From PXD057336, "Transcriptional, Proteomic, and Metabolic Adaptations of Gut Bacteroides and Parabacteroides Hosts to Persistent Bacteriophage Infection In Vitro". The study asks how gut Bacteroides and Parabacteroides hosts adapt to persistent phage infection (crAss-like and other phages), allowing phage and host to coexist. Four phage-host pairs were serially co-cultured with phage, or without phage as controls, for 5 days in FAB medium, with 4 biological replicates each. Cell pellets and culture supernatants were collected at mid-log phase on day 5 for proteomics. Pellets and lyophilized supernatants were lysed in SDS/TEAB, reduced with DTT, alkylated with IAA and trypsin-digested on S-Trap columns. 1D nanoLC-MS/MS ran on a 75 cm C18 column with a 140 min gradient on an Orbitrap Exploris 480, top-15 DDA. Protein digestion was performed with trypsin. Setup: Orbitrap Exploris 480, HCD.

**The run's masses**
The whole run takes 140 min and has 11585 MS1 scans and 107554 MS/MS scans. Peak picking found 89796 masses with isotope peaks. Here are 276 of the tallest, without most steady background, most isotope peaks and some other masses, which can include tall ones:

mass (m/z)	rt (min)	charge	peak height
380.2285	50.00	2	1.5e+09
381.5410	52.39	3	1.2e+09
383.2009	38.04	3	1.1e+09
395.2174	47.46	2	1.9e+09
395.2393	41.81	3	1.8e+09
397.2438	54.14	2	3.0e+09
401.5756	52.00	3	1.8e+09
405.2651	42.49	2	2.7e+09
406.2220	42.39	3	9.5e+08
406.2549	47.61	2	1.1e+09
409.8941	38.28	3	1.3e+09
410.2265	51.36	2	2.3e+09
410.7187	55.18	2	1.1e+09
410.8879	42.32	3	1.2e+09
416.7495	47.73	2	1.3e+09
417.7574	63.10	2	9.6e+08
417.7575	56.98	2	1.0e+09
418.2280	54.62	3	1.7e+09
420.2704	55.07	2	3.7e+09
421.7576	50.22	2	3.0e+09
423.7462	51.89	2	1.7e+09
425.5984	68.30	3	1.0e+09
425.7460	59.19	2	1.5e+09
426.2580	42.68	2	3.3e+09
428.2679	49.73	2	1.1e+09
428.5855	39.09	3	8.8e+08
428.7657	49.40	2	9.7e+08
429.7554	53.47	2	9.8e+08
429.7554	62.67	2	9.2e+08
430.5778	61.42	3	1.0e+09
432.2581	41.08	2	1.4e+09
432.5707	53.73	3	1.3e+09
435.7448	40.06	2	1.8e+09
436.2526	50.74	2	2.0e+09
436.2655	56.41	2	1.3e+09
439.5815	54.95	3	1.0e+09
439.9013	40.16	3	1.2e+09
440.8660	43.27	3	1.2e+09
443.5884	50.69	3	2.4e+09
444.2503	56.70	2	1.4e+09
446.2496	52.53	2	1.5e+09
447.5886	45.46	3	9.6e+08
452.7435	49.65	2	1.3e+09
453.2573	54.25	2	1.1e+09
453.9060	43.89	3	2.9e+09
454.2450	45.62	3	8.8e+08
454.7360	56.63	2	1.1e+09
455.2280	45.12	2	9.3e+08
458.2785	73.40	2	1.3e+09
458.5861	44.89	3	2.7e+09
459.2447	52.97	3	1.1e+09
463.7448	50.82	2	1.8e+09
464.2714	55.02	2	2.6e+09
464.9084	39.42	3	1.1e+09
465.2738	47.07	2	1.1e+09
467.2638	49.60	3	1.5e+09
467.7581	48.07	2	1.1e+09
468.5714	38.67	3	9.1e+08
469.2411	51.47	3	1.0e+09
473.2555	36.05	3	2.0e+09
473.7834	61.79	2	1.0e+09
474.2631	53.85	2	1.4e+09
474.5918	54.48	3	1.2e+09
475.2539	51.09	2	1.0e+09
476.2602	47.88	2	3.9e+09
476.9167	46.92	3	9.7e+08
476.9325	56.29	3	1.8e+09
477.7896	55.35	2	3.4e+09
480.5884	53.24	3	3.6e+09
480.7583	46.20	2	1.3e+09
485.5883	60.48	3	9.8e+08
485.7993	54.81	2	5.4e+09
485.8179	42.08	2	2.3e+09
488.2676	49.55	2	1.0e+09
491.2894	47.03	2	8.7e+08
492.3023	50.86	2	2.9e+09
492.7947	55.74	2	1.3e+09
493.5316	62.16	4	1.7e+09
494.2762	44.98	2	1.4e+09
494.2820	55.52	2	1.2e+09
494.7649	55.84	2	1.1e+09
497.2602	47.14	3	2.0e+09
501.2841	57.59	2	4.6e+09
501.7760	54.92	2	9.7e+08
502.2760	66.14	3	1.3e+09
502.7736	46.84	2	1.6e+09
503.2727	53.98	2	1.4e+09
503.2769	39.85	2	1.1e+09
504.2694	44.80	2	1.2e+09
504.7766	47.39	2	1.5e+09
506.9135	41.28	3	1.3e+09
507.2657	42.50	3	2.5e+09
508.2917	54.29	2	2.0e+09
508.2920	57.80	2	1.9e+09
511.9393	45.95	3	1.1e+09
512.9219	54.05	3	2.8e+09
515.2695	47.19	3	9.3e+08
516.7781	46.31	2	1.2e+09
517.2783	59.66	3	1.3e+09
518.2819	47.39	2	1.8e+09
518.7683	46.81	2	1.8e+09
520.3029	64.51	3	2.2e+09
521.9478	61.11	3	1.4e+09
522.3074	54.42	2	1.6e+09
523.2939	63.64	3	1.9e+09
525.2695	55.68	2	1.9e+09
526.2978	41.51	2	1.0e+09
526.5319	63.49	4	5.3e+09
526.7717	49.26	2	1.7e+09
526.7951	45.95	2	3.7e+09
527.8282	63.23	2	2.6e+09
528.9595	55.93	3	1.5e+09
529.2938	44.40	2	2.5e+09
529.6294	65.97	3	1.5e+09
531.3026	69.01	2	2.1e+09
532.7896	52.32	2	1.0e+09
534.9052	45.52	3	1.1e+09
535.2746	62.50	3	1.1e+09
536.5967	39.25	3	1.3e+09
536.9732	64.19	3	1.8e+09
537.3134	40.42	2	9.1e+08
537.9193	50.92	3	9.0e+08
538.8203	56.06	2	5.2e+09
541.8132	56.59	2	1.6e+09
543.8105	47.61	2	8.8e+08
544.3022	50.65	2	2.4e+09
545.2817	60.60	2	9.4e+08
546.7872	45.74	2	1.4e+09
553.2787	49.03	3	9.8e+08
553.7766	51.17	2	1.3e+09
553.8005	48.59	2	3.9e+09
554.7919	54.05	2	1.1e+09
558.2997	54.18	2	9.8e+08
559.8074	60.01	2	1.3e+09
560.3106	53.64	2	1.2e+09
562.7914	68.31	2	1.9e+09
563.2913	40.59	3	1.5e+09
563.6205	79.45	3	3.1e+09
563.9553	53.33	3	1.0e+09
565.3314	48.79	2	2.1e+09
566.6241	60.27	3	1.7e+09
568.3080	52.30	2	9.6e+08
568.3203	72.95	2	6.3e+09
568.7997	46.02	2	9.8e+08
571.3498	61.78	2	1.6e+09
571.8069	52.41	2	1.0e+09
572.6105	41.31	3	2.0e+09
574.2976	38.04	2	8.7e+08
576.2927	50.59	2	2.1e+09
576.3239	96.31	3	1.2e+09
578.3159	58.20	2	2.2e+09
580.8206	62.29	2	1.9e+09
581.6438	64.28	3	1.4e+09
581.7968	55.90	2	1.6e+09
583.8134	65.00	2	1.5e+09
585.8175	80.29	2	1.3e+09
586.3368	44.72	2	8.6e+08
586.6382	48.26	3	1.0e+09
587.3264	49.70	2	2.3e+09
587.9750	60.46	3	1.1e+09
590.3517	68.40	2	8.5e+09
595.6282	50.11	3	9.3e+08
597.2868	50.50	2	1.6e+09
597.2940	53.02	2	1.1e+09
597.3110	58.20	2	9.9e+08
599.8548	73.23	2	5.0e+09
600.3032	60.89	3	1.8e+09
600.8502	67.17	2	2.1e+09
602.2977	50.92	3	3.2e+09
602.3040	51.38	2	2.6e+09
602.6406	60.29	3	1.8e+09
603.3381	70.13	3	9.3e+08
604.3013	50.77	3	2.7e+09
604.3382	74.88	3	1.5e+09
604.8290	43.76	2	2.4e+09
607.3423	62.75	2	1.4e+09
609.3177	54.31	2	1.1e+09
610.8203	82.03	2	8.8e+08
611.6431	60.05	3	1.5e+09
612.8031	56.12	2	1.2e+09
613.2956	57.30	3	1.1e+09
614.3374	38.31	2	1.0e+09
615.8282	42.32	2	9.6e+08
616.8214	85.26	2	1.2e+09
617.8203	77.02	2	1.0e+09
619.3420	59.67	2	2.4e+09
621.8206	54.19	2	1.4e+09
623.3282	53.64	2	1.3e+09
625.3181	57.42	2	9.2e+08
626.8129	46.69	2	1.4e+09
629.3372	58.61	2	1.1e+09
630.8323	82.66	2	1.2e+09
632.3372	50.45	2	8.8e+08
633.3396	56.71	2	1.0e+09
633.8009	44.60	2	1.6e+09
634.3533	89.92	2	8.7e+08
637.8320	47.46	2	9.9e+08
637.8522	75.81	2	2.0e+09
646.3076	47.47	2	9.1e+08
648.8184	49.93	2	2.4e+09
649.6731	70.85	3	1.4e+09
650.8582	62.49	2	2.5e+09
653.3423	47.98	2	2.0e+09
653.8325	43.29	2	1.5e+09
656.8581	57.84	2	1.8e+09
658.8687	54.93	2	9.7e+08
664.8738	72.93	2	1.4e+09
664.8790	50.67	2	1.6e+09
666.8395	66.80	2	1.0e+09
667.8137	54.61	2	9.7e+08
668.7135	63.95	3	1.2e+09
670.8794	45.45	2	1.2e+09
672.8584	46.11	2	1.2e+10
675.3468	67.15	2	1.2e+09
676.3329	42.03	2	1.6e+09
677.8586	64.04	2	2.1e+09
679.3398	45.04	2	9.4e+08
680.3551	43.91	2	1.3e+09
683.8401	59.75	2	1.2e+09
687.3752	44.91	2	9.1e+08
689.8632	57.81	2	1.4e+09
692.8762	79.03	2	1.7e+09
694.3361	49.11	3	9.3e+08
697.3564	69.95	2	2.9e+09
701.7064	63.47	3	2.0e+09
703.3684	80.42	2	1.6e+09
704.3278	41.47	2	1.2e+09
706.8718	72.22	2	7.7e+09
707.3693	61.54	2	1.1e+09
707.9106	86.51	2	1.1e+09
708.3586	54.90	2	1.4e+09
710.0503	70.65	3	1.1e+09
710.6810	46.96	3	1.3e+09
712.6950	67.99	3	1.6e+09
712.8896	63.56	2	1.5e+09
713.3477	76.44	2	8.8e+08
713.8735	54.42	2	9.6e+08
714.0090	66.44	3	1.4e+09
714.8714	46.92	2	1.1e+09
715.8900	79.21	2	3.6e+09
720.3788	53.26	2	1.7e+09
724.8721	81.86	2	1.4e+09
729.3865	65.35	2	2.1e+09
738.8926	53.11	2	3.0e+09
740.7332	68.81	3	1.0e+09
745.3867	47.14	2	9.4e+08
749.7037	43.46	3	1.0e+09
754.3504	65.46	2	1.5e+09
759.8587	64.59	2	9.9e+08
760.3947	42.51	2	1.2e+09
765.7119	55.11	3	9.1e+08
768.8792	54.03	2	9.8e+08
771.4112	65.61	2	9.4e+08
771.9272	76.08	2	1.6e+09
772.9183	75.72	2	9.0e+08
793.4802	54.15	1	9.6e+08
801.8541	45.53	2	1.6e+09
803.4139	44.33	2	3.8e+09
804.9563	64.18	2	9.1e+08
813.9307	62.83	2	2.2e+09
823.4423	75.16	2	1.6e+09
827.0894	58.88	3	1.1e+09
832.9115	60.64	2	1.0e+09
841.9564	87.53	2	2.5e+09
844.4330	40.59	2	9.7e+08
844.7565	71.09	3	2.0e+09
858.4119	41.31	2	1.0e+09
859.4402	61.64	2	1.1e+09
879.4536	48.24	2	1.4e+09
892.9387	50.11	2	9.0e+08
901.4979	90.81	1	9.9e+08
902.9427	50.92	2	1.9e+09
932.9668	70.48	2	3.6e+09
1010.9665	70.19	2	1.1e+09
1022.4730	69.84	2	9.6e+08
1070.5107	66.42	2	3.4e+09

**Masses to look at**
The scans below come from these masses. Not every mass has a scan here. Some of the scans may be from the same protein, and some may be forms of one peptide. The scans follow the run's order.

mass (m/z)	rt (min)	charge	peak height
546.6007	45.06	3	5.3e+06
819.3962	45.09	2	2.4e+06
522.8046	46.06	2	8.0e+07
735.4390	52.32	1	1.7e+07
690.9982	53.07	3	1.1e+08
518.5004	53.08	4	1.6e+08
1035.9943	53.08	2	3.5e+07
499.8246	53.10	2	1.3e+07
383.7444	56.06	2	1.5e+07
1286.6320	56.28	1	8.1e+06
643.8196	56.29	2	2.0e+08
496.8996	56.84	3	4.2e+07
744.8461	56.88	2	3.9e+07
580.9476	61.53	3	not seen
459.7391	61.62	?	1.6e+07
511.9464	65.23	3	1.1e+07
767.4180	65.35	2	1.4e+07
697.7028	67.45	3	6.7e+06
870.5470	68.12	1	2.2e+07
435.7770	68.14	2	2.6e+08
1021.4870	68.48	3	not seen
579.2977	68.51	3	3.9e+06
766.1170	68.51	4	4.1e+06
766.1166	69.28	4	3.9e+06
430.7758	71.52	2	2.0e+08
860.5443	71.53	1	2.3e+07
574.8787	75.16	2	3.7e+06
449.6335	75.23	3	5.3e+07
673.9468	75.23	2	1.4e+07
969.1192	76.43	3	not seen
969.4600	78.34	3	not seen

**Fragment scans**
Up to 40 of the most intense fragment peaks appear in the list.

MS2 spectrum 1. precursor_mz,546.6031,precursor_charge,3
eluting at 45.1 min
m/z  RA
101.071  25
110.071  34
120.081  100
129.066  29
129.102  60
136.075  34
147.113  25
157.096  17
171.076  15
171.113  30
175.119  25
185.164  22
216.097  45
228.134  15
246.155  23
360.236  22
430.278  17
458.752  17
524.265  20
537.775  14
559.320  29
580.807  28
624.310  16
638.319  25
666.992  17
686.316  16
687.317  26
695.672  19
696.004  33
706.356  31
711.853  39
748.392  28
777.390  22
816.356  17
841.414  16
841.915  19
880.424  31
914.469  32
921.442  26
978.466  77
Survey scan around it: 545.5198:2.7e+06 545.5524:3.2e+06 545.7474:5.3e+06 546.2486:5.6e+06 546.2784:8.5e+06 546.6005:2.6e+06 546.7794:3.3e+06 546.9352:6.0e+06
Peak identities: 147.11 [y1+] | 524.27 [y9++] | 580.81 [y10++] | 638.32 [y11++] | 711.85 [y12++] | 216.10 [b2+] | 129.10 [y1-H2O+] | 101.07 [imm. Q] | 110.07 [imm. H] | 120.08 [imm. F]
Putative peptide: TNFDLSQHEKFSGK
How sure: 0.90
From: Glycine--tRNA ligase (glyQS, A0A3E4IIX8, Bacteroides intestinalis)

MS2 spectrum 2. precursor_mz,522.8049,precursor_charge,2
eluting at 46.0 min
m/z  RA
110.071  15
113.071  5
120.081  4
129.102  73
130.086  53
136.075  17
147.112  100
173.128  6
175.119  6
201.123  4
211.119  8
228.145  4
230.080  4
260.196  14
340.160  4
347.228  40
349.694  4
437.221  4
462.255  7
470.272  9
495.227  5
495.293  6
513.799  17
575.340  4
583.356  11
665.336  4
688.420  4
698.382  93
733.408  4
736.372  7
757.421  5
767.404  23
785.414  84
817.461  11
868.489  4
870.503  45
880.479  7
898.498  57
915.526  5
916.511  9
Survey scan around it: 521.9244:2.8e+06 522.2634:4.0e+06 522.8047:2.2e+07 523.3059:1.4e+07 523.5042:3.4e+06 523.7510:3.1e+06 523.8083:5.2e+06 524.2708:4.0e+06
Peak identities: 147.11 [y1+] | 260.20 [y2+] | 347.23 [y3+] | 462.26 [y4+] | 575.34 [y5+] | 688.42 [y6+] | 817.46 [y7+] | 228.15 [b2+] | 470.27 [b4+] | 583.36 [b5+] | 698.38 [b6+] | 349.69 [b6++] | 785.41 [b7+] | 898.50 [b8+] | 129.10 [y1-H2O+] | 130.09 [y1-NH3+] | 211.12 [b2-NH3+] | 340.16 [b3-NH3+] | 767.40 [b7-H2O+] | 880.48 [b8-H2O+] | 757.42 [a7+] | 870.50 [a8+] | 513.80 [prec-H2O++] | 173.13 [internal-SL-CO] | 201.12 [internal-SL]
Putative peptide: AREIIDSLK
How sure: 0.99
From: Glycine--tRNA ligase (glyQS, A0A3E4IIX8, Bacteroides intestinalis)

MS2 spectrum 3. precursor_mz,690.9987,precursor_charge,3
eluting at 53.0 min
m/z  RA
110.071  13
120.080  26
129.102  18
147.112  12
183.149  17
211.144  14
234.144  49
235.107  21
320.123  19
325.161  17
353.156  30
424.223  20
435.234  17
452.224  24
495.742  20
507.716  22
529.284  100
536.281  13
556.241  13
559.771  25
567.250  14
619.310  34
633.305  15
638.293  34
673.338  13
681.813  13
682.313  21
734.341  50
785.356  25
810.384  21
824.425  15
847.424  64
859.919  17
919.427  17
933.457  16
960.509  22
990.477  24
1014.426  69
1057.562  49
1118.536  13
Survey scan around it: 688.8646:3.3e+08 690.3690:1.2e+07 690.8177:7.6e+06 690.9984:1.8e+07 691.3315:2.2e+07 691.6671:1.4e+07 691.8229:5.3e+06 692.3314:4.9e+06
Peak identities: 147.11 [y1+] | 234.14 [y2+] | 619.31 [y5+] | 734.34 [y6+] | 847.42 [y7+] | 960.51 [y8+] | 1057.56 [y9+] | 529.28 [y9++] | 810.38 [y14++] | 859.92 [y15++] | 353.16 [b4+] | 452.22 [b5+] | 567.25 [b6+] | 638.29 [b7+] | 785.36 [b8+] | 1014.43 [b10+] | 507.72 [b10++] | 556.24 [b11++] | 919.43 [b17++] | 129.10 [y1-H2O+] | 325.16 [a4+] | 183.15 [internal-PL-CO] | 211.14 [internal-PL] | 110.07 [imm. H] | 120.08 [imm. F]
Putative peptide: ASGHVDAFNDPLIDNRDSK
How sure: 0.99
From: Glycine--tRNA ligase (glyQS, A0A3E4IIX8, Bacteroides intestinalis)

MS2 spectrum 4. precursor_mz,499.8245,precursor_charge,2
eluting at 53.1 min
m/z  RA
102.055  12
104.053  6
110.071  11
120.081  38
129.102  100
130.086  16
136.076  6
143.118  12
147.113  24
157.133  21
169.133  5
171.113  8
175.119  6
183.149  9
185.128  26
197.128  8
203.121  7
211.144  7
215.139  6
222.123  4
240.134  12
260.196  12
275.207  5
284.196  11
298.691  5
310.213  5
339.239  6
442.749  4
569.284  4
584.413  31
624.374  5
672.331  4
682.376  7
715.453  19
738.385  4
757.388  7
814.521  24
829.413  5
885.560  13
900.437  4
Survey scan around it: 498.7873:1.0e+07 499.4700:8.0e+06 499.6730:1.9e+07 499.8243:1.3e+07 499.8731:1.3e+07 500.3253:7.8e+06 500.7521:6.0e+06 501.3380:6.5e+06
Peak identities: 147.11 [y1+] | 275.21 [y2+] | 584.41 [y5+] | 715.45 [y6+] | 814.52 [y7+] | 885.56 [y8+] | 185.13 [b2+] | 284.20 [b3+] | 129.10 [y1-H2O+] | 130.09 [y1-NH3+] | 157.13 [a2+] | 310.21 [internal-PLV] | 104.05 [imm. M]
Putative peptide: LAVMPLVKK
How sure: 0.99
From: Glycine--tRNA ligase (glyQS, A0A3E4IIX8, Bacteroides intestinalis)

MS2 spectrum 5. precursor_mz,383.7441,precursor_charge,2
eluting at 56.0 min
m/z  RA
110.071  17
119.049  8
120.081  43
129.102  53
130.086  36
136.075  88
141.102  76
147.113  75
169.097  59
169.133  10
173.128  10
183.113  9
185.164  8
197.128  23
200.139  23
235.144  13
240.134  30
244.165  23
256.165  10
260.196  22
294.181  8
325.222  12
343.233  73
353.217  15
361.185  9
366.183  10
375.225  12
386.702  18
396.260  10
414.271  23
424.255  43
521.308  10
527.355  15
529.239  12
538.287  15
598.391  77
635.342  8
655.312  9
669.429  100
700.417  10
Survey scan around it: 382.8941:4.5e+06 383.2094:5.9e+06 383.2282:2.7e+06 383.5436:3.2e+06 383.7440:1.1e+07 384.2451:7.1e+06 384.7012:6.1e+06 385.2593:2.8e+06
Peak identities: 147.11 [y1+] | 343.23 [y3+] | 414.27 [y4+] | 527.36 [y5+] | 598.39 [y6+] | 669.43 [y7+] | 169.10 [b2+] | 240.13 [b3+] | 353.22 [b4+] | 424.26 [b5+] | 521.31 [b6+] | 129.10 [y1-H2O+] | 130.09 [y1-NH3+] | 325.22 [y3-H2O+] | 396.26 [y4-H2O+] | 141.10 [a2+] | 169.13 [internal-PV-CO] | 197.13 [internal-PV] | 256.17 [internal-AAL]
Putative peptide: PAALAPVK
How sure: 0.99
From: Glycine--tRNA ligase (glyQS, A0A3E4IIX8, Bacteroides intestinalis)

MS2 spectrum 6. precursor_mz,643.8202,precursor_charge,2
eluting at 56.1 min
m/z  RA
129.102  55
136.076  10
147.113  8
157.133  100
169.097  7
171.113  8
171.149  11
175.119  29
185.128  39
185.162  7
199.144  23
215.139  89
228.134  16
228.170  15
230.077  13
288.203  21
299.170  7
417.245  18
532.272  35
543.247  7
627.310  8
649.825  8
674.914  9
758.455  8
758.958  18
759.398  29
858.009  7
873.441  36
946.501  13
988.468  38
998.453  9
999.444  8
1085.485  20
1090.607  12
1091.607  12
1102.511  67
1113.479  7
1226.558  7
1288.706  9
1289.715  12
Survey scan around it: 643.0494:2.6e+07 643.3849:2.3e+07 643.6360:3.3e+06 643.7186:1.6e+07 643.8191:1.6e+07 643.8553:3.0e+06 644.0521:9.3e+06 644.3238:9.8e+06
Peak identities: 175.12 [y1+] | 288.20 [y2+] | 417.25 [y3+] | 532.27 [y4+] | 759.40 [y6+] | 873.44 [y7+] | 988.47 [y8+] | 1102.51 [y9+] | 185.13 [b2+] | 299.17 [b3+] | 999.44 [b9+] | 1085.49 [y9-NH3+] | 543.25 [y9-NH3++] | 157.13 [a2+] | 228.13 [internal-LN] | 230.08 [internal-ND]
Putative peptide: ALNDNNLDELR
How sure: 0.99
From: Glycine--tRNA ligase (glyQS, A0A3E4IIX8, Bacteroides intestinalis)

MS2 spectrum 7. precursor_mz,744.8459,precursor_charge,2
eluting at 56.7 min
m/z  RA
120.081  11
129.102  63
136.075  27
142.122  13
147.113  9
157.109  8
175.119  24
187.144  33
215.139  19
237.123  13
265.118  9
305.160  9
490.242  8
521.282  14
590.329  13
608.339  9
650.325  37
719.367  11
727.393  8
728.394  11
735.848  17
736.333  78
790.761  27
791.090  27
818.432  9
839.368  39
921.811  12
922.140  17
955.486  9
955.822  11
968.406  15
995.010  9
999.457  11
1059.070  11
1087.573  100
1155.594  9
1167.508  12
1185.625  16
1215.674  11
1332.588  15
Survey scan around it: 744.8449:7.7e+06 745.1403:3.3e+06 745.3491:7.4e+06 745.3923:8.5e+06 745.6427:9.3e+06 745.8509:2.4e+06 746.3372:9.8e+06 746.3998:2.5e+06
Peak identities: 175.12 [y1+] | 521.28 [y4+] | 650.33 [y5+] | 999.46 [y8+] | 1332.59 [y11+] | 490.24 [b4+] | 839.37 [b7+] | 968.41 [b8+] | 1167.51 [b10+] | 157.11 [y1-H2O+] | 305.16 [y2-NH3+] | 735.85 [prec-H2O++] | 736.33 [prec-NH3++] | 120.08 [imm. F]
Putative peptide: RFGESFDEAQFR
How sure: 0.99
From: Glycine--tRNA ligase (glyQS, A0A3E4IIX8, Bacteroides intestinalis)
Further peaks fit a co-eluting peptide: ITYTEPGVKGDTATNTLKPATVESGATVR (4+), giving 215.14 [b2+] | 590.33 [y6+] | 719.37 [y7+] | 818.43 [y8+] | 1087.57 [y11+] | 1215.67 [y12+]

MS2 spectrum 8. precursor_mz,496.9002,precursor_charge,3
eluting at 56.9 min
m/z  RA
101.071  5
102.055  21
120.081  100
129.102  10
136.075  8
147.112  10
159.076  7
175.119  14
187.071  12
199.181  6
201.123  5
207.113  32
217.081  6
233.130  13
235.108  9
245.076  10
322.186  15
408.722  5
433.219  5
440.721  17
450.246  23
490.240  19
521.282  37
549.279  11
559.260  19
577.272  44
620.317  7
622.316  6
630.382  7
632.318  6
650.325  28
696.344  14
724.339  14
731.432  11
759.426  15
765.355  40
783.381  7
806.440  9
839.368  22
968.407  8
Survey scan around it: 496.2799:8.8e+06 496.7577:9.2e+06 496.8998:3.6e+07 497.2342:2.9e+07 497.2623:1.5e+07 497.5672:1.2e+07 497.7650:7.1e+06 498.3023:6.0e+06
Same neutral mass as scan 7, at another charge and at about the same time. The peaks in common include scan 7's b4+, b7+, b8+, y1+, y4+ and y5+.
Peak identities: 175.12 [y1+] | 322.19 [y2+] | 450.25 [y3+] | 521.28 [y4+] | 650.33 [y5+] | 765.36 [y6+] | 490.24 [b4+] | 577.27 [b5+] | 724.34 [b6+] | 839.37 [b7+] | 968.41 [b8+] | 433.22 [y3-NH3+] | 632.32 [y5-H2O+] | 559.26 [b5-H2O+] | 549.28 [a5+] | 696.34 [a6+] | 159.08 [internal-GE-CO] | 187.07 [internal-GE] | 207.11 [internal-SF-CO] | 217.08 [internal-ES] | 235.11 [internal-SF] | 245.08 [internal-DE] | 101.07 [imm. Q] | 102.06 [imm. E] | 120.08 [imm. F]
Putative peptide: RFGESFDEAQFR
How sure: 0.99
From: Glycine--tRNA ligase (glyQS, A0A3E4IIX8, Bacteroides intestinalis)

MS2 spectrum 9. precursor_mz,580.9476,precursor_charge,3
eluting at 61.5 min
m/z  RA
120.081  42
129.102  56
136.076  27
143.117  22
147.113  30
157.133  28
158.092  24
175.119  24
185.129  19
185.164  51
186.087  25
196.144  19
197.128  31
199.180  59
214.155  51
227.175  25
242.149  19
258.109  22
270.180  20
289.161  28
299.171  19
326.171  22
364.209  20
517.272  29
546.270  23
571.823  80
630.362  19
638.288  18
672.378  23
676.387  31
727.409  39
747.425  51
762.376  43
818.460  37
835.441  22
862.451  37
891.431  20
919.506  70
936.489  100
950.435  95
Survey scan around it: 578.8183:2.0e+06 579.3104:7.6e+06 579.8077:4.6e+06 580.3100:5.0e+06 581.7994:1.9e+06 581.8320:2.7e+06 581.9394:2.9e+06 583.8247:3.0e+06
Relative to scan 3, this peptide measures about 330.15 Da lighter. Recurring here: that scan's b7+. Shifted by that mass, divided by the ion's charge: that scan's y5+ to 289.16 (y2+ here), y7+ to 517.27 (y4+ here), y8+ to 630.36 (y5+ here), y9+ to 727.41 (y6+ here), y9++ to 364.21 (y6++ here).
Peak identities: 175.12 [y1+] | 289.16 [y2+] | 517.27 [y4+] | 630.36 [y5+] | 727.41 [y6+] | 364.21 [y6++] | 638.29 [b7+] | 158.09 [y1-NH3+] | 120.08 [imm. F]
Putative peptide: ASGHVDAFNDPLIDNR
How sure: 0.90
From: Glycine--tRNA ligase (glyQS, A0A3E4IIX8, Bacteroides intestinalis)

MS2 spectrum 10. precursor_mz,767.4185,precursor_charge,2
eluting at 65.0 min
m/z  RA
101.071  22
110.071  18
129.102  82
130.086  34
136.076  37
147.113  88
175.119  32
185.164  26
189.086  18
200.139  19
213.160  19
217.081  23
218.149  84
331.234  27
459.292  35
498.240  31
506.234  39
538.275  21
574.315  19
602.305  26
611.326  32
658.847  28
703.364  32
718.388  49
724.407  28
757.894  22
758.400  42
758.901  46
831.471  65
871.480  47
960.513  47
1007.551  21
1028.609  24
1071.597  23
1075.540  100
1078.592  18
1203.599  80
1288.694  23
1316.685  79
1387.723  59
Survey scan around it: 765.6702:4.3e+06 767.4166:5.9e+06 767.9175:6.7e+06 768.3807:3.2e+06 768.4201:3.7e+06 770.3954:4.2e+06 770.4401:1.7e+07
Peak identities: 147.11 [y1+] | 218.15 [y2+] | 331.23 [y3+] | 459.29 [y4+] | 574.32 [y5+] | 703.36 [y6+] | 1028.61 [y9+] | 506.23 [b4+] | 718.39 [b6+] | 831.47 [b7+] | 960.51 [b8+] | 1075.54 [b9+] | 538.28 [b9++] | 1203.60 [b10+] | 602.31 [b10++] | 1316.69 [b11+] | 658.85 [b11++] | 1387.72 [b12+] | 129.10 [y1-H2O+] | 130.09 [y1-NH3+] | 200.14 [y2-H2O+] | 1288.69 [a11+] | 758.90 [prec-NH3++] | 185.16 [internal-VL-CO] | 213.16 [internal-VL] | 101.07 [imm. Q] | 136.08 [imm. Y]
Putative peptide: YRADVLIEDQLAK
How sure: 0.99
From: Glycine--tRNA ligase (glyQS, A0A3E4IIX8, Bacteroides intestinalis)

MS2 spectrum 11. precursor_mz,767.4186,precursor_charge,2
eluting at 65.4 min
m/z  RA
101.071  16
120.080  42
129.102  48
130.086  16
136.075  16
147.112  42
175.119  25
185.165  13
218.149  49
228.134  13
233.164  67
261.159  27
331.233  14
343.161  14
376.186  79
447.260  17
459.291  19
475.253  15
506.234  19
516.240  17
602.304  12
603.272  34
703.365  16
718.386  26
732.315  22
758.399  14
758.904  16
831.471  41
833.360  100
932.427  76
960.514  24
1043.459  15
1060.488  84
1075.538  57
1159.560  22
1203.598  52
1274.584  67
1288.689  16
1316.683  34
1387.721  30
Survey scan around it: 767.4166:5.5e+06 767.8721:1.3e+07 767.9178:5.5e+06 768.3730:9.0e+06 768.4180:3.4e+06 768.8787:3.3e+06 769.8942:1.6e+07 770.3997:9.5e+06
The same precursor as scan 10 and at about the same time. The peaks in common include that scan's b10++, b11+, b12+, y1+, y2+, y3+, y4+ and y6+.
Peak identities: 147.11 [y1+] | 218.15 [y2+] | 331.23 [y3+] | 459.29 [y4+] | 703.37 [y6+] | 506.23 [b4+] | 718.39 [b6+] | 831.47 [b7+] | 960.51 [b8+] | 1075.54 [b9+] | 1203.60 [b10+] | 602.30 [b10++] | 1316.68 [b11+] | 1387.72 [b12+] | 129.10 [y1-H2O+] | 130.09 [y1-NH3+] | 1288.69 [a11+] | 758.90 [prec-NH3++] | 101.07 [imm. Q] | 136.08 [imm. Y]
Putative peptide: YRADVLIEDQLAK
How sure: 0.99
From: Glycine--tRNA ligase (glyQS, A0A3E4IIX8, Bacteroides intestinalis)

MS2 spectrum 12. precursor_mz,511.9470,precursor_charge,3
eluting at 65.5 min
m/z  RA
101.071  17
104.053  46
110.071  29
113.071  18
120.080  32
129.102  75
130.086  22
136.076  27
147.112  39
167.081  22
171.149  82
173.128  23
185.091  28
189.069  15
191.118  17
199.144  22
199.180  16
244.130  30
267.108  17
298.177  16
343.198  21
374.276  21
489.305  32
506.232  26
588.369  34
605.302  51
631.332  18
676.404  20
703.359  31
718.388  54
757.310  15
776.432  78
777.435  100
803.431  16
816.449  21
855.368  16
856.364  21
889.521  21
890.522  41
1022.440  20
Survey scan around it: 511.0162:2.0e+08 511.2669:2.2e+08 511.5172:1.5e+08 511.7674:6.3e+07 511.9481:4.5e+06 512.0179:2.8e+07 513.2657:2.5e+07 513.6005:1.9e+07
Same neutral mass as scan 10, at another charge and at about the same time. Shared peaks include that scan's b4+, b6+, y1+ and y6+.
Peak identities: 147.11 [y1+] | 703.36 [y6+] | 816.45 [y7+] | 506.23 [b4+] | 605.30 [b5+] | 718.39 [b6+] | 129.10 [y1-H2O+] | 130.09 [y1-NH3+] | 101.07 [imm. Q] | 136.08 [imm. Y]
Putative peptide: YRADVLIEDQLAK
How sure: 0.90
From: Glycine--tRNA ligase (glyQS, A0A3E4IIX8, Bacteroides intestinalis)
Further peaks fit a co-eluting peptide: VVEHEC(cam)TPSILGMVDKVK (4+), giving 199.14 [b2+] | 374.28 [y3+] | 489.31 [y4+] | 588.37 [y5+] | 776.43 [y7+] | 855.37 [b7+] | 889.52 [y8+]

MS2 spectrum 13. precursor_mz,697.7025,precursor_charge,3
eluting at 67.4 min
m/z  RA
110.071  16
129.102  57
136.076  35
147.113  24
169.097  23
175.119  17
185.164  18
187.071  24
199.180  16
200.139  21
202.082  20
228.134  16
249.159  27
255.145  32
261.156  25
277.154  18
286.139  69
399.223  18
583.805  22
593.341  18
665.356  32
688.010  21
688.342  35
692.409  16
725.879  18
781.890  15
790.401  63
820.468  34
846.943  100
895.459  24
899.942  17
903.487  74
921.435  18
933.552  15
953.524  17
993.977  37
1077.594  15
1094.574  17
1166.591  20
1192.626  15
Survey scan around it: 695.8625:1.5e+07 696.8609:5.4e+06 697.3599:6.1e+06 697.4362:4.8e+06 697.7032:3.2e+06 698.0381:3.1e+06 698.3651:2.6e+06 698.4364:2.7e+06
Peak identities: 147.11 [y1+] | 261.16 [y2+] | 895.46 [y7+] | 1094.57 [y9+] | 725.88 [y12++] | 790.40 [y13++] | 846.94 [y14++] | 903.49 [y15++] | 187.07 [b2+] | 286.14 [b3+] | 399.22 [b4+] | 129.10 [y1-H2O+] | 781.89 [y13-NH3++] | 200.14 [internal-AK] | 228.13 [internal-IN] | 136.08 [imm. Y]
Putative peptide: ADVLIEDQLAKYDDKINK
How sure: 0.99
From: Glycine--tRNA ligase (glyQS, A0A3E4IIX8, Bacteroides intestinalis)

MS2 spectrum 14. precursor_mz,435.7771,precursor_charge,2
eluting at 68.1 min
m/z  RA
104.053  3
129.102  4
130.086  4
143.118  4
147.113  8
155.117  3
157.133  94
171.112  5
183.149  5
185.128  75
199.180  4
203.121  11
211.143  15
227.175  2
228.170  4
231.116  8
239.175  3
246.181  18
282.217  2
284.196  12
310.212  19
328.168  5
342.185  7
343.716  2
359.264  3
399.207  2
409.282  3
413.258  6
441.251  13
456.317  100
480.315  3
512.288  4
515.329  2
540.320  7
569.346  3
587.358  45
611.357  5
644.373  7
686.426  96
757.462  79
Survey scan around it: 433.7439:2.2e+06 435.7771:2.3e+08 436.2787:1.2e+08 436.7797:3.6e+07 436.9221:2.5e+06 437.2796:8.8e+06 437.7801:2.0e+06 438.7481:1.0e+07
Relative to scan 4, this peptide measures about 128.09 Da lighter. The peaks in common include that scan's b2+, b3+ and y1+. Moved by the same mass: scan 4's y5+ to 456.32 (y4+ here), y6+ to 587.36 (y5+ here), y7+ to 686.43 (y6+ here), y8+ to 757.46 (y7+ here).
Peak identities: 147.11 [y1+] | 246.18 [y2+] | 359.26 [y3+] | 456.32 [y4+] | 587.36 [y5+] | 686.43 [y6+] | 343.72 [y6++] | 757.46 [y7+] | 185.13 [b2+] | 284.20 [b3+] | 512.29 [b5+] | 129.10 [y1-H2O+] | 130.09 [y1-NH3+] | 228.17 [y2-H2O+] | 157.13 [a2+] | 143.12 [internal-AV-CO] | 171.11 [internal-AV] | 183.15 [internal-PL-CO] | 203.12 [internal-VM-CO] | 211.14 [internal-PL] | 231.12 [internal-VM] | 310.21 [internal-PLV] | 328.17 [internal-VMP] | 342.19 [internal-MPL] | 399.21 [internal-AVMP] | 441.25 [internal-VMPL] | 104.05 [imm. M]
Putative peptide: LAVMPLVK
How sure: 0.99
From: Glycine--tRNA ligase (glyQS, A0A3E4IIX8, Bacteroides intestinalis)

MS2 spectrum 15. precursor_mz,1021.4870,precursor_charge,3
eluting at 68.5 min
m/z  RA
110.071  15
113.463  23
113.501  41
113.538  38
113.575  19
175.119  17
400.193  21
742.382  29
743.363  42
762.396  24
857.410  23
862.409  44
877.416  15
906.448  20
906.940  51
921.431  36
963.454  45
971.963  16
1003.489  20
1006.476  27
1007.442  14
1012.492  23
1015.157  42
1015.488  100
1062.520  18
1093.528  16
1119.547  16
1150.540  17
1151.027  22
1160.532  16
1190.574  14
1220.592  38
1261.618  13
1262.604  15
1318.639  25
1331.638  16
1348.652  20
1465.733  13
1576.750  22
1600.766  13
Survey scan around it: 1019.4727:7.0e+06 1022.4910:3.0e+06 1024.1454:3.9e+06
Peak identities: 175.12 [y1+] | 762.40 [y6+] | 877.42 [y7+] | 1006.48 [y8+] | 1119.55 [y9+] | 1220.59 [y10+] | 1348.65 [y11+] | 743.36 [y12++] | 1600.77 [y13+] | 1160.53 [y19++] | 1331.64 [y23++] | 400.19 [b3+] | 742.38 [b7+] | 1261.62 [b11+] | 1576.75 [b14+] | 857.41 [b15++] | 921.43 [b16++] | 971.96 [b17++] | 1150.54 [b20++] | 963.45 [b17-NH3++] | 1015.16 [prec-H2O+++] | 1015.49 [prec-NH3+++] | 110.07 [imm. H]
Putative peptide: RQDAIGTPYC(cam)VTVDHQTLEDNC(cam)VTLR picked at isotope +1
How sure: 0.90
From: Glycine--tRNA ligase (glyQS, A0A3E4IIX8, Bacteroides intestinalis)

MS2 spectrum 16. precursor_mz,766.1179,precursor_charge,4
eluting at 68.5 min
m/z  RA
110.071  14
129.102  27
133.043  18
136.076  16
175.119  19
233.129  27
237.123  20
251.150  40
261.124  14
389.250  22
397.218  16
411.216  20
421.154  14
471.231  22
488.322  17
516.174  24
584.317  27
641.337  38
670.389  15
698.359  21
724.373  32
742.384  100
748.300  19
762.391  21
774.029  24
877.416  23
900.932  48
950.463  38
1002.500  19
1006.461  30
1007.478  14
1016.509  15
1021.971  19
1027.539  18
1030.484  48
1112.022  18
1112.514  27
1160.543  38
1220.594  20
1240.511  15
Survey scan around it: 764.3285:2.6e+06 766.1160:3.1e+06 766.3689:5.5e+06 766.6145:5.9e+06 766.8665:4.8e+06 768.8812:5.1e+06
Peak identities: 175.12 [y1+] | 389.25 [y3+] | 488.32 [y4+] | 762.39 [y6+] | 877.42 [y7+] | 1006.46 [y8+] | 1220.59 [y10+] | 900.93 [y15++] | 950.46 [y16++] | 1030.48 [y17++] | 1112.02 [y18++] | 1160.54 [y19++] | 774.03 [y19+++] | 471.23 [b4+] | 584.32 [b5+] | 641.34 [b6+] | 742.38 [b7+] | 1002.50 [b9+] | 1021.97 [y17-NH3++] | 724.37 [b7-H2O+] | 411.22 [b8-H2O++] | 233.13 [internal-PY-CO] | 261.12 [internal-PY] | 421.15 [internal-PYC(cam)] | 110.07 [imm. H] | 133.04 [imm. C(cam)] | 136.08 [imm. Y] | 1112.51 [y18++ iso1]
Putative peptide: RQDAIGTPYC(cam)VTVDHQTLEDNC(cam)VTLR
How sure: 0.99
From: Glycine--tRNA ligase (glyQS, A0A3E4IIX8, Bacteroides intestinalis)

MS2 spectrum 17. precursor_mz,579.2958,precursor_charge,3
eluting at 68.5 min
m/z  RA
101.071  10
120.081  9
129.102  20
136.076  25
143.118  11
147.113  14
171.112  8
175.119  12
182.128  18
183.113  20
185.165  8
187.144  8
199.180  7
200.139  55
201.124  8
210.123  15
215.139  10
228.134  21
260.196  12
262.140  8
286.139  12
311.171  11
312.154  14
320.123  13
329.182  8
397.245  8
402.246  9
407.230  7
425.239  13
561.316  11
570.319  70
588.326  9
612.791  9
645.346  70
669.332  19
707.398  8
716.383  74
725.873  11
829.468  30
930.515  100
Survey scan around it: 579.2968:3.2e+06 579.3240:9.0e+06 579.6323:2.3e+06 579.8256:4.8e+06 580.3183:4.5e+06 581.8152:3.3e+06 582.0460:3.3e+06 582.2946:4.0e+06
Relative to scan 13, this peptide measures about 355.22 Da lighter. The peaks in common include scan 13's b3+ and y1+. Shifted by that mass, divided by the ion's charge: scan 13's y13++ to 612.79 (y10++ here), y14++ to 669.33 (y11++ here), y15++ to 725.87 (y12++ here).
Peak identities: 147.11 [y1+] | 262.14 [y2+] | 612.79 [y10++] | 669.33 [y11++] | 725.87 [y12++] | 286.14 [b3+] | 129.10 [y1-H2O+] | 101.07 [imm. Q] | 136.08 [imm. Y]
Putative peptide: ADVLIEDQLAKYDDK
How sure: 0.90
From: Glycine--tRNA ligase (glyQS, A0A3E4IIX8, Bacteroides intestinalis)

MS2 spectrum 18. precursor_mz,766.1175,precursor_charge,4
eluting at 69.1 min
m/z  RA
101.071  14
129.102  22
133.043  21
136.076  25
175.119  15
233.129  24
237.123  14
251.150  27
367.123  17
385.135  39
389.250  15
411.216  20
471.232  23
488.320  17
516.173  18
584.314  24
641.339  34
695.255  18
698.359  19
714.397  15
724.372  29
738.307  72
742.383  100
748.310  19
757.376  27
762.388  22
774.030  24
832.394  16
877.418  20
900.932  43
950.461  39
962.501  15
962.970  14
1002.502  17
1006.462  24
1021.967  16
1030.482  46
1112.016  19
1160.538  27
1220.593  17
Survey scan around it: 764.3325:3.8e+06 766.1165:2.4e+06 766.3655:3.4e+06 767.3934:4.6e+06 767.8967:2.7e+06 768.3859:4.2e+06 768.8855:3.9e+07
Same precursor as scan 16. Recurring here: that scan's y8+, y10+, y15++, y16++, y17++, y18++, y19++ and y19+++.
Peak identities: 175.12 [y1+] | 389.25 [y3+] | 488.32 [y4+] | 762.39 [y6+] | 877.42 [y7+] | 1006.46 [y8+] | 1220.59 [y10+] | 900.93 [y15++] | 950.46 [y16++] | 1030.48 [y17++] | 1112.02 [y18++] | 1160.54 [y19++] | 774.03 [y19+++] | 471.23 [b4+] | 584.31 [b5+] | 641.34 [b6+] | 742.38 [b7+] | 1002.50 [b9+] | 1021.97 [y17-NH3++] | 724.37 [b7-H2O+] | 411.22 [b8-H2O++] | 101.07 [imm. Q] | 133.04 [imm. C(cam)] | 136.08 [imm. Y]
Putative peptide: RQDAIGTPYC(cam)VTVDHQTLEDNC(cam)VTLR
How sure: 0.99
From: Glycine--tRNA ligase (glyQS, A0A3E4IIX8, Bacteroides intestinalis)

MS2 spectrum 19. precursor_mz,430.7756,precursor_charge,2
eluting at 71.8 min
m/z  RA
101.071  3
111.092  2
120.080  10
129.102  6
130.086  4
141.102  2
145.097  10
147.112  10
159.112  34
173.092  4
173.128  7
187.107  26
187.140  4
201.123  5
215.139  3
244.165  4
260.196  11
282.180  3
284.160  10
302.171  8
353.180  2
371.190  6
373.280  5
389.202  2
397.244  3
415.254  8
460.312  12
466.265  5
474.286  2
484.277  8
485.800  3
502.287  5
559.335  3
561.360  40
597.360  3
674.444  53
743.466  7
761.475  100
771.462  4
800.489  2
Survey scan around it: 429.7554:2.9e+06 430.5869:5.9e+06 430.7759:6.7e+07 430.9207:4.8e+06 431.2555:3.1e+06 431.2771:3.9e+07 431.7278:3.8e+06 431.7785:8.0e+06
Peak identities: 147.11 [y1+] | 260.20 [y2+] | 373.28 [y3+] | 460.31 [y4+] | 561.36 [y5+] | 674.44 [y6+] | 761.48 [y7+] | 187.11 [b2+] | 129.10 [y1-H2O+] | 130.09 [y1-NH3+] | 743.47 [y7-H2O+] | 282.18 [b3-H2O+] | 159.11 [a2+] | 173.13 [internal-SI-CO] | 201.12 [internal-SI] | 215.14 [internal-IT] | 284.16 [internal-SIT-H2O] | 302.17 [internal-SIT] | 389.20 [internal-SITS] | 415.25 [internal-ITSL]
Putative peptide: VSITSLLK
How sure: 0.99
From: Glycine--tRNA ligase (glyQS, A0A3E4IIX8, Bacteroides intestinalis)

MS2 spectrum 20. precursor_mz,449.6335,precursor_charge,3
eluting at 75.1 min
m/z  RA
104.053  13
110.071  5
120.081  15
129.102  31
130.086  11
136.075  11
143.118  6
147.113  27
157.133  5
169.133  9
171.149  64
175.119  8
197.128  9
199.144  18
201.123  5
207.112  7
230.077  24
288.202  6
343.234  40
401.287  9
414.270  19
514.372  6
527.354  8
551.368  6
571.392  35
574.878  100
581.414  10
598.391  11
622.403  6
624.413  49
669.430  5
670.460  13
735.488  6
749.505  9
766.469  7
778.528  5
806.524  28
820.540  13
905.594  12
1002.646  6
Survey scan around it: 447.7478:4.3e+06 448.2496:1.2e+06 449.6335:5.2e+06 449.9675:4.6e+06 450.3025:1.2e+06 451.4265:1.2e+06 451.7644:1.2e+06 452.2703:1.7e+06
Against scan 5, this peptide measures about 580.41 Da heavier. Recurring here: that scan's y1+, y3+, y4+, y5+, y6+ and y7+. Moved by the same mass: scan 5's b2+ to 749.51 (b7+ here), b3+ to 820.54 (b8+ here).
Peak identities: 147.11 [y1+] | 343.23 [y3+] | 414.27 [y4+] | 527.35 [y5+] | 598.39 [y6+] | 669.43 [y7+] | 574.88 [y11++] | 624.41 [y12++] | 199.14 [b2+] | 581.41 [b5+] | 749.51 [b7+] | 820.54 [b8+] | 129.10 [y1-H2O+] | 130.09 [y1-NH3+] | 171.15 [a2+] | 169.13 [internal-PV-CO] | 197.13 [internal-PV]
Putative peptide: VVLRLPAALAPVK
How sure: 0.99
From: Glycine--tRNA ligase (glyQS, A0A3E4IIX8, Bacteroides intestinalis)

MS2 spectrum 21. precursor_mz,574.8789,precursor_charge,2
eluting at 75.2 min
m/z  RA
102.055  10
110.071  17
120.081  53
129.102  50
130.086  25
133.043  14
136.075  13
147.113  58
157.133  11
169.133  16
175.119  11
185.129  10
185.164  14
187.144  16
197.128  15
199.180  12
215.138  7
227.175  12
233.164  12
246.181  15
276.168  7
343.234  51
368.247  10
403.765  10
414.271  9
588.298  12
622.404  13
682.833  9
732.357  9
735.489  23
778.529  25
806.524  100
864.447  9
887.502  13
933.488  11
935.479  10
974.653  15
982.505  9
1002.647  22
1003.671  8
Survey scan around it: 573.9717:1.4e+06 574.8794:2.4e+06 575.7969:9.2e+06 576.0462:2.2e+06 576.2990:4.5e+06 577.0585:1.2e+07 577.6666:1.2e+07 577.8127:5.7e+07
Compared with scan 20, the neutral mass is about 198.14 Da lighter. Shared peaks include scan 20's y1+, y3+ and y4+. Shifted by that mass: scan 20's b8+ to 622.40 (b6+ here).
Peak identities: 147.11 [y1+] | 246.18 [y2+] | 343.23 [y3+] | 414.27 [y4+] | 622.40 [b6+] | 735.49 [b7+] | 368.25 [b7++] | 806.52 [b8+] | 403.77 [b8++] | 1002.65 [b10+] | 129.10 [y1-H2O+] | 130.09 [y1-NH3+] | 778.53 [a8+] | 974.65 [a10+] | 157.13 [internal-AL-CO] | 169.13 [internal-PV-CO] | 185.13 [internal-AL] | 197.13 [internal-PV]
Putative peptide: LRLPAALAPVK
How sure: 0.98
From: Glycine--tRNA ligase (glyQS, A0A3E4IIX8, Bacteroides intestinalis)

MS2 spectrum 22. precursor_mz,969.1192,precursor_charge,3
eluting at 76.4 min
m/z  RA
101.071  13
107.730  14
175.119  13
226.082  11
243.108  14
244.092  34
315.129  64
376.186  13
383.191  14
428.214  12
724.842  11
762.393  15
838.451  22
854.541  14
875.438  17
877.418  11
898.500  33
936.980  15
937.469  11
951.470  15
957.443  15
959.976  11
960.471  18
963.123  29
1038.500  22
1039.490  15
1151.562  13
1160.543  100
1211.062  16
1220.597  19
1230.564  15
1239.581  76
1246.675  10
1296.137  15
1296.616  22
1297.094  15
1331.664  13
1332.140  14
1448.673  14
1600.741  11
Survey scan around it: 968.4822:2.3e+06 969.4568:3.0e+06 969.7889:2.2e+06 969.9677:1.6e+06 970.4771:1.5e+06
Against scan 18, this peptide measures about 156.11 Da lighter. The peaks in common include that scan's y1+, y6+, y7+, y10+ and y19++. Moved by the same mass: that scan's b4+ to 315.13 (b3+ here), b5+ to 428.21 (b4+ here).
Peak identities: 175.12 [y1+] | 762.39 [y6+] | 877.42 [y7+] | 1220.60 [y10+] | 1600.74 [y13+] | 1160.54 [y19++] | 1211.06 [y20++] | 1239.58 [y21++] | 244.09 [b2+] | 315.13 [b3+] | 428.21 [b4+] | 1230.56 [y21-H2O++] | 226.08 [b2-H2O+] | 101.07 [a1+] | 963.12 [prec-H2O+++]
Putative peptide: QDAIGTPYC(cam)VTVDHQTLEDNC(cam)VTLR
How sure: 0.90
From: Glycine--tRNA ligase (glyQS, A0A3E4IIX8, Bacteroides intestinalis)

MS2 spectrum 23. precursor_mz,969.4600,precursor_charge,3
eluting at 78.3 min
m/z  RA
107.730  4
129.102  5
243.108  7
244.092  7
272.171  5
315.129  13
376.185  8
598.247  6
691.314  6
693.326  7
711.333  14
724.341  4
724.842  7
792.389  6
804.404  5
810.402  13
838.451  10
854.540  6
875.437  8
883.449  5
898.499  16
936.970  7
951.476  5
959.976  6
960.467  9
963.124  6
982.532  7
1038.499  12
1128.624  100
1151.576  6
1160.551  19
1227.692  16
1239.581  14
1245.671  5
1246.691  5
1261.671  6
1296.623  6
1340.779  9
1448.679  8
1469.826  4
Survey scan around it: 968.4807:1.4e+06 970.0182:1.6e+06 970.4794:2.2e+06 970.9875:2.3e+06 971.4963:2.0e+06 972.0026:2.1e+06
Peak identities: 1160.55 [y19++] | 1239.58 [y21++] | 244.09 [b2+] | 315.13 [b3+] | 963.12 [prec-H2O+++]
Putative peptide: QDAIGTPYC(cam)VTVDHQTLEDNC(cam)VTLR picked at isotope +1
How sure: 0.55
From: Glycine--tRNA ligase (glyQS, A0A3E4IIX8, Bacteroides intestinalis), if the peptide is right

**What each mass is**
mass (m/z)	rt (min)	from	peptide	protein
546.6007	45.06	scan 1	TNFDLSQHEKFSGK	glyQS
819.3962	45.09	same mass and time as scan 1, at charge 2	TNFDLSQHEKFSGK	glyQS
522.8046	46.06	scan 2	AREIIDSLK	glyQS
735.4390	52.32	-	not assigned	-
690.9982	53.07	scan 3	ASGHVDAFNDPLIDNRDSK	glyQS
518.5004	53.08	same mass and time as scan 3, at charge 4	ASGHVDAFNDPLIDNRDSK	glyQS
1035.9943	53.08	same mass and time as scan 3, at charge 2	ASGHVDAFNDPLIDNRDSK	glyQS
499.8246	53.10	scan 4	LAVMPLVKK	glyQS
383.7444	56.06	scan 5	PAALAPVK	glyQS
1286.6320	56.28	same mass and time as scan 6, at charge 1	ALNDNNLDELR	glyQS
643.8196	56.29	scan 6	ALNDNNLDELR	glyQS
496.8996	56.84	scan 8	RFGESFDEAQFR	glyQS
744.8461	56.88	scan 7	RFGESFDEAQFR	glyQS
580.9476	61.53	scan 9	ASGHVDAFNDPLIDNR	glyQS
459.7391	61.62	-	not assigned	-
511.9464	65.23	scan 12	YRADVLIEDQLAK	glyQS
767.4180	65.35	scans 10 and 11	YRADVLIEDQLAK	glyQS
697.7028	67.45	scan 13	ADVLIEDQLAKYDDKINK	glyQS
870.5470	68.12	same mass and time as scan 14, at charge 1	LAVMPLVK	glyQS
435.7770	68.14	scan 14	LAVMPLVK	glyQS
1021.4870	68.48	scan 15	RQDAIGTPYC(cam)VTVDHQTLEDNC(cam)VTLR picked at isotope +1	glyQS
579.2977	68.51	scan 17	ADVLIEDQLAKYDDK	glyQS
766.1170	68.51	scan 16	RQDAIGTPYC(cam)VTVDHQTLEDNC(cam)VTLR	glyQS
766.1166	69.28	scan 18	RQDAIGTPYC(cam)VTVDHQTLEDNC(cam)VTLR	glyQS
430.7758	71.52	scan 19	VSITSLLK	glyQS
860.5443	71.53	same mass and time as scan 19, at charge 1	VSITSLLK	glyQS
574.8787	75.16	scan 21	LRLPAALAPVK	glyQS
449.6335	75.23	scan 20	VVLRLPAALAPVK	glyQS
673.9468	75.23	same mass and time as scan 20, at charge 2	VVLRLPAALAPVK	glyQS
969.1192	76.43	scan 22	QDAIGTPYC(cam)VTVDHQTLEDNC(cam)VTLR	glyQS
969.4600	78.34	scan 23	QDAIGTPYC(cam)VTVDHQTLEDNC(cam)VTLR picked at isotope +1 (uncertain)	glyQS, if the peptide is right

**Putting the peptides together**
- Scans 1, 2, 3, 4, 5, 6, 7, 8, 9, 10, 11, 12, 13, 14, 15, 16, 17, 18, 19, 20, 21 and 22: 17 peptides of Glycine--tRNA ligase (glyQS, A0A3E4IIX8, Bacteroides intestinalis). These scans cover residues 78-96, 99-118, 126-137, 160-170, 339-352, 400-421, 428-436, 455-480 and 503-510 of its 513 residues. Scan 23 may belong here too.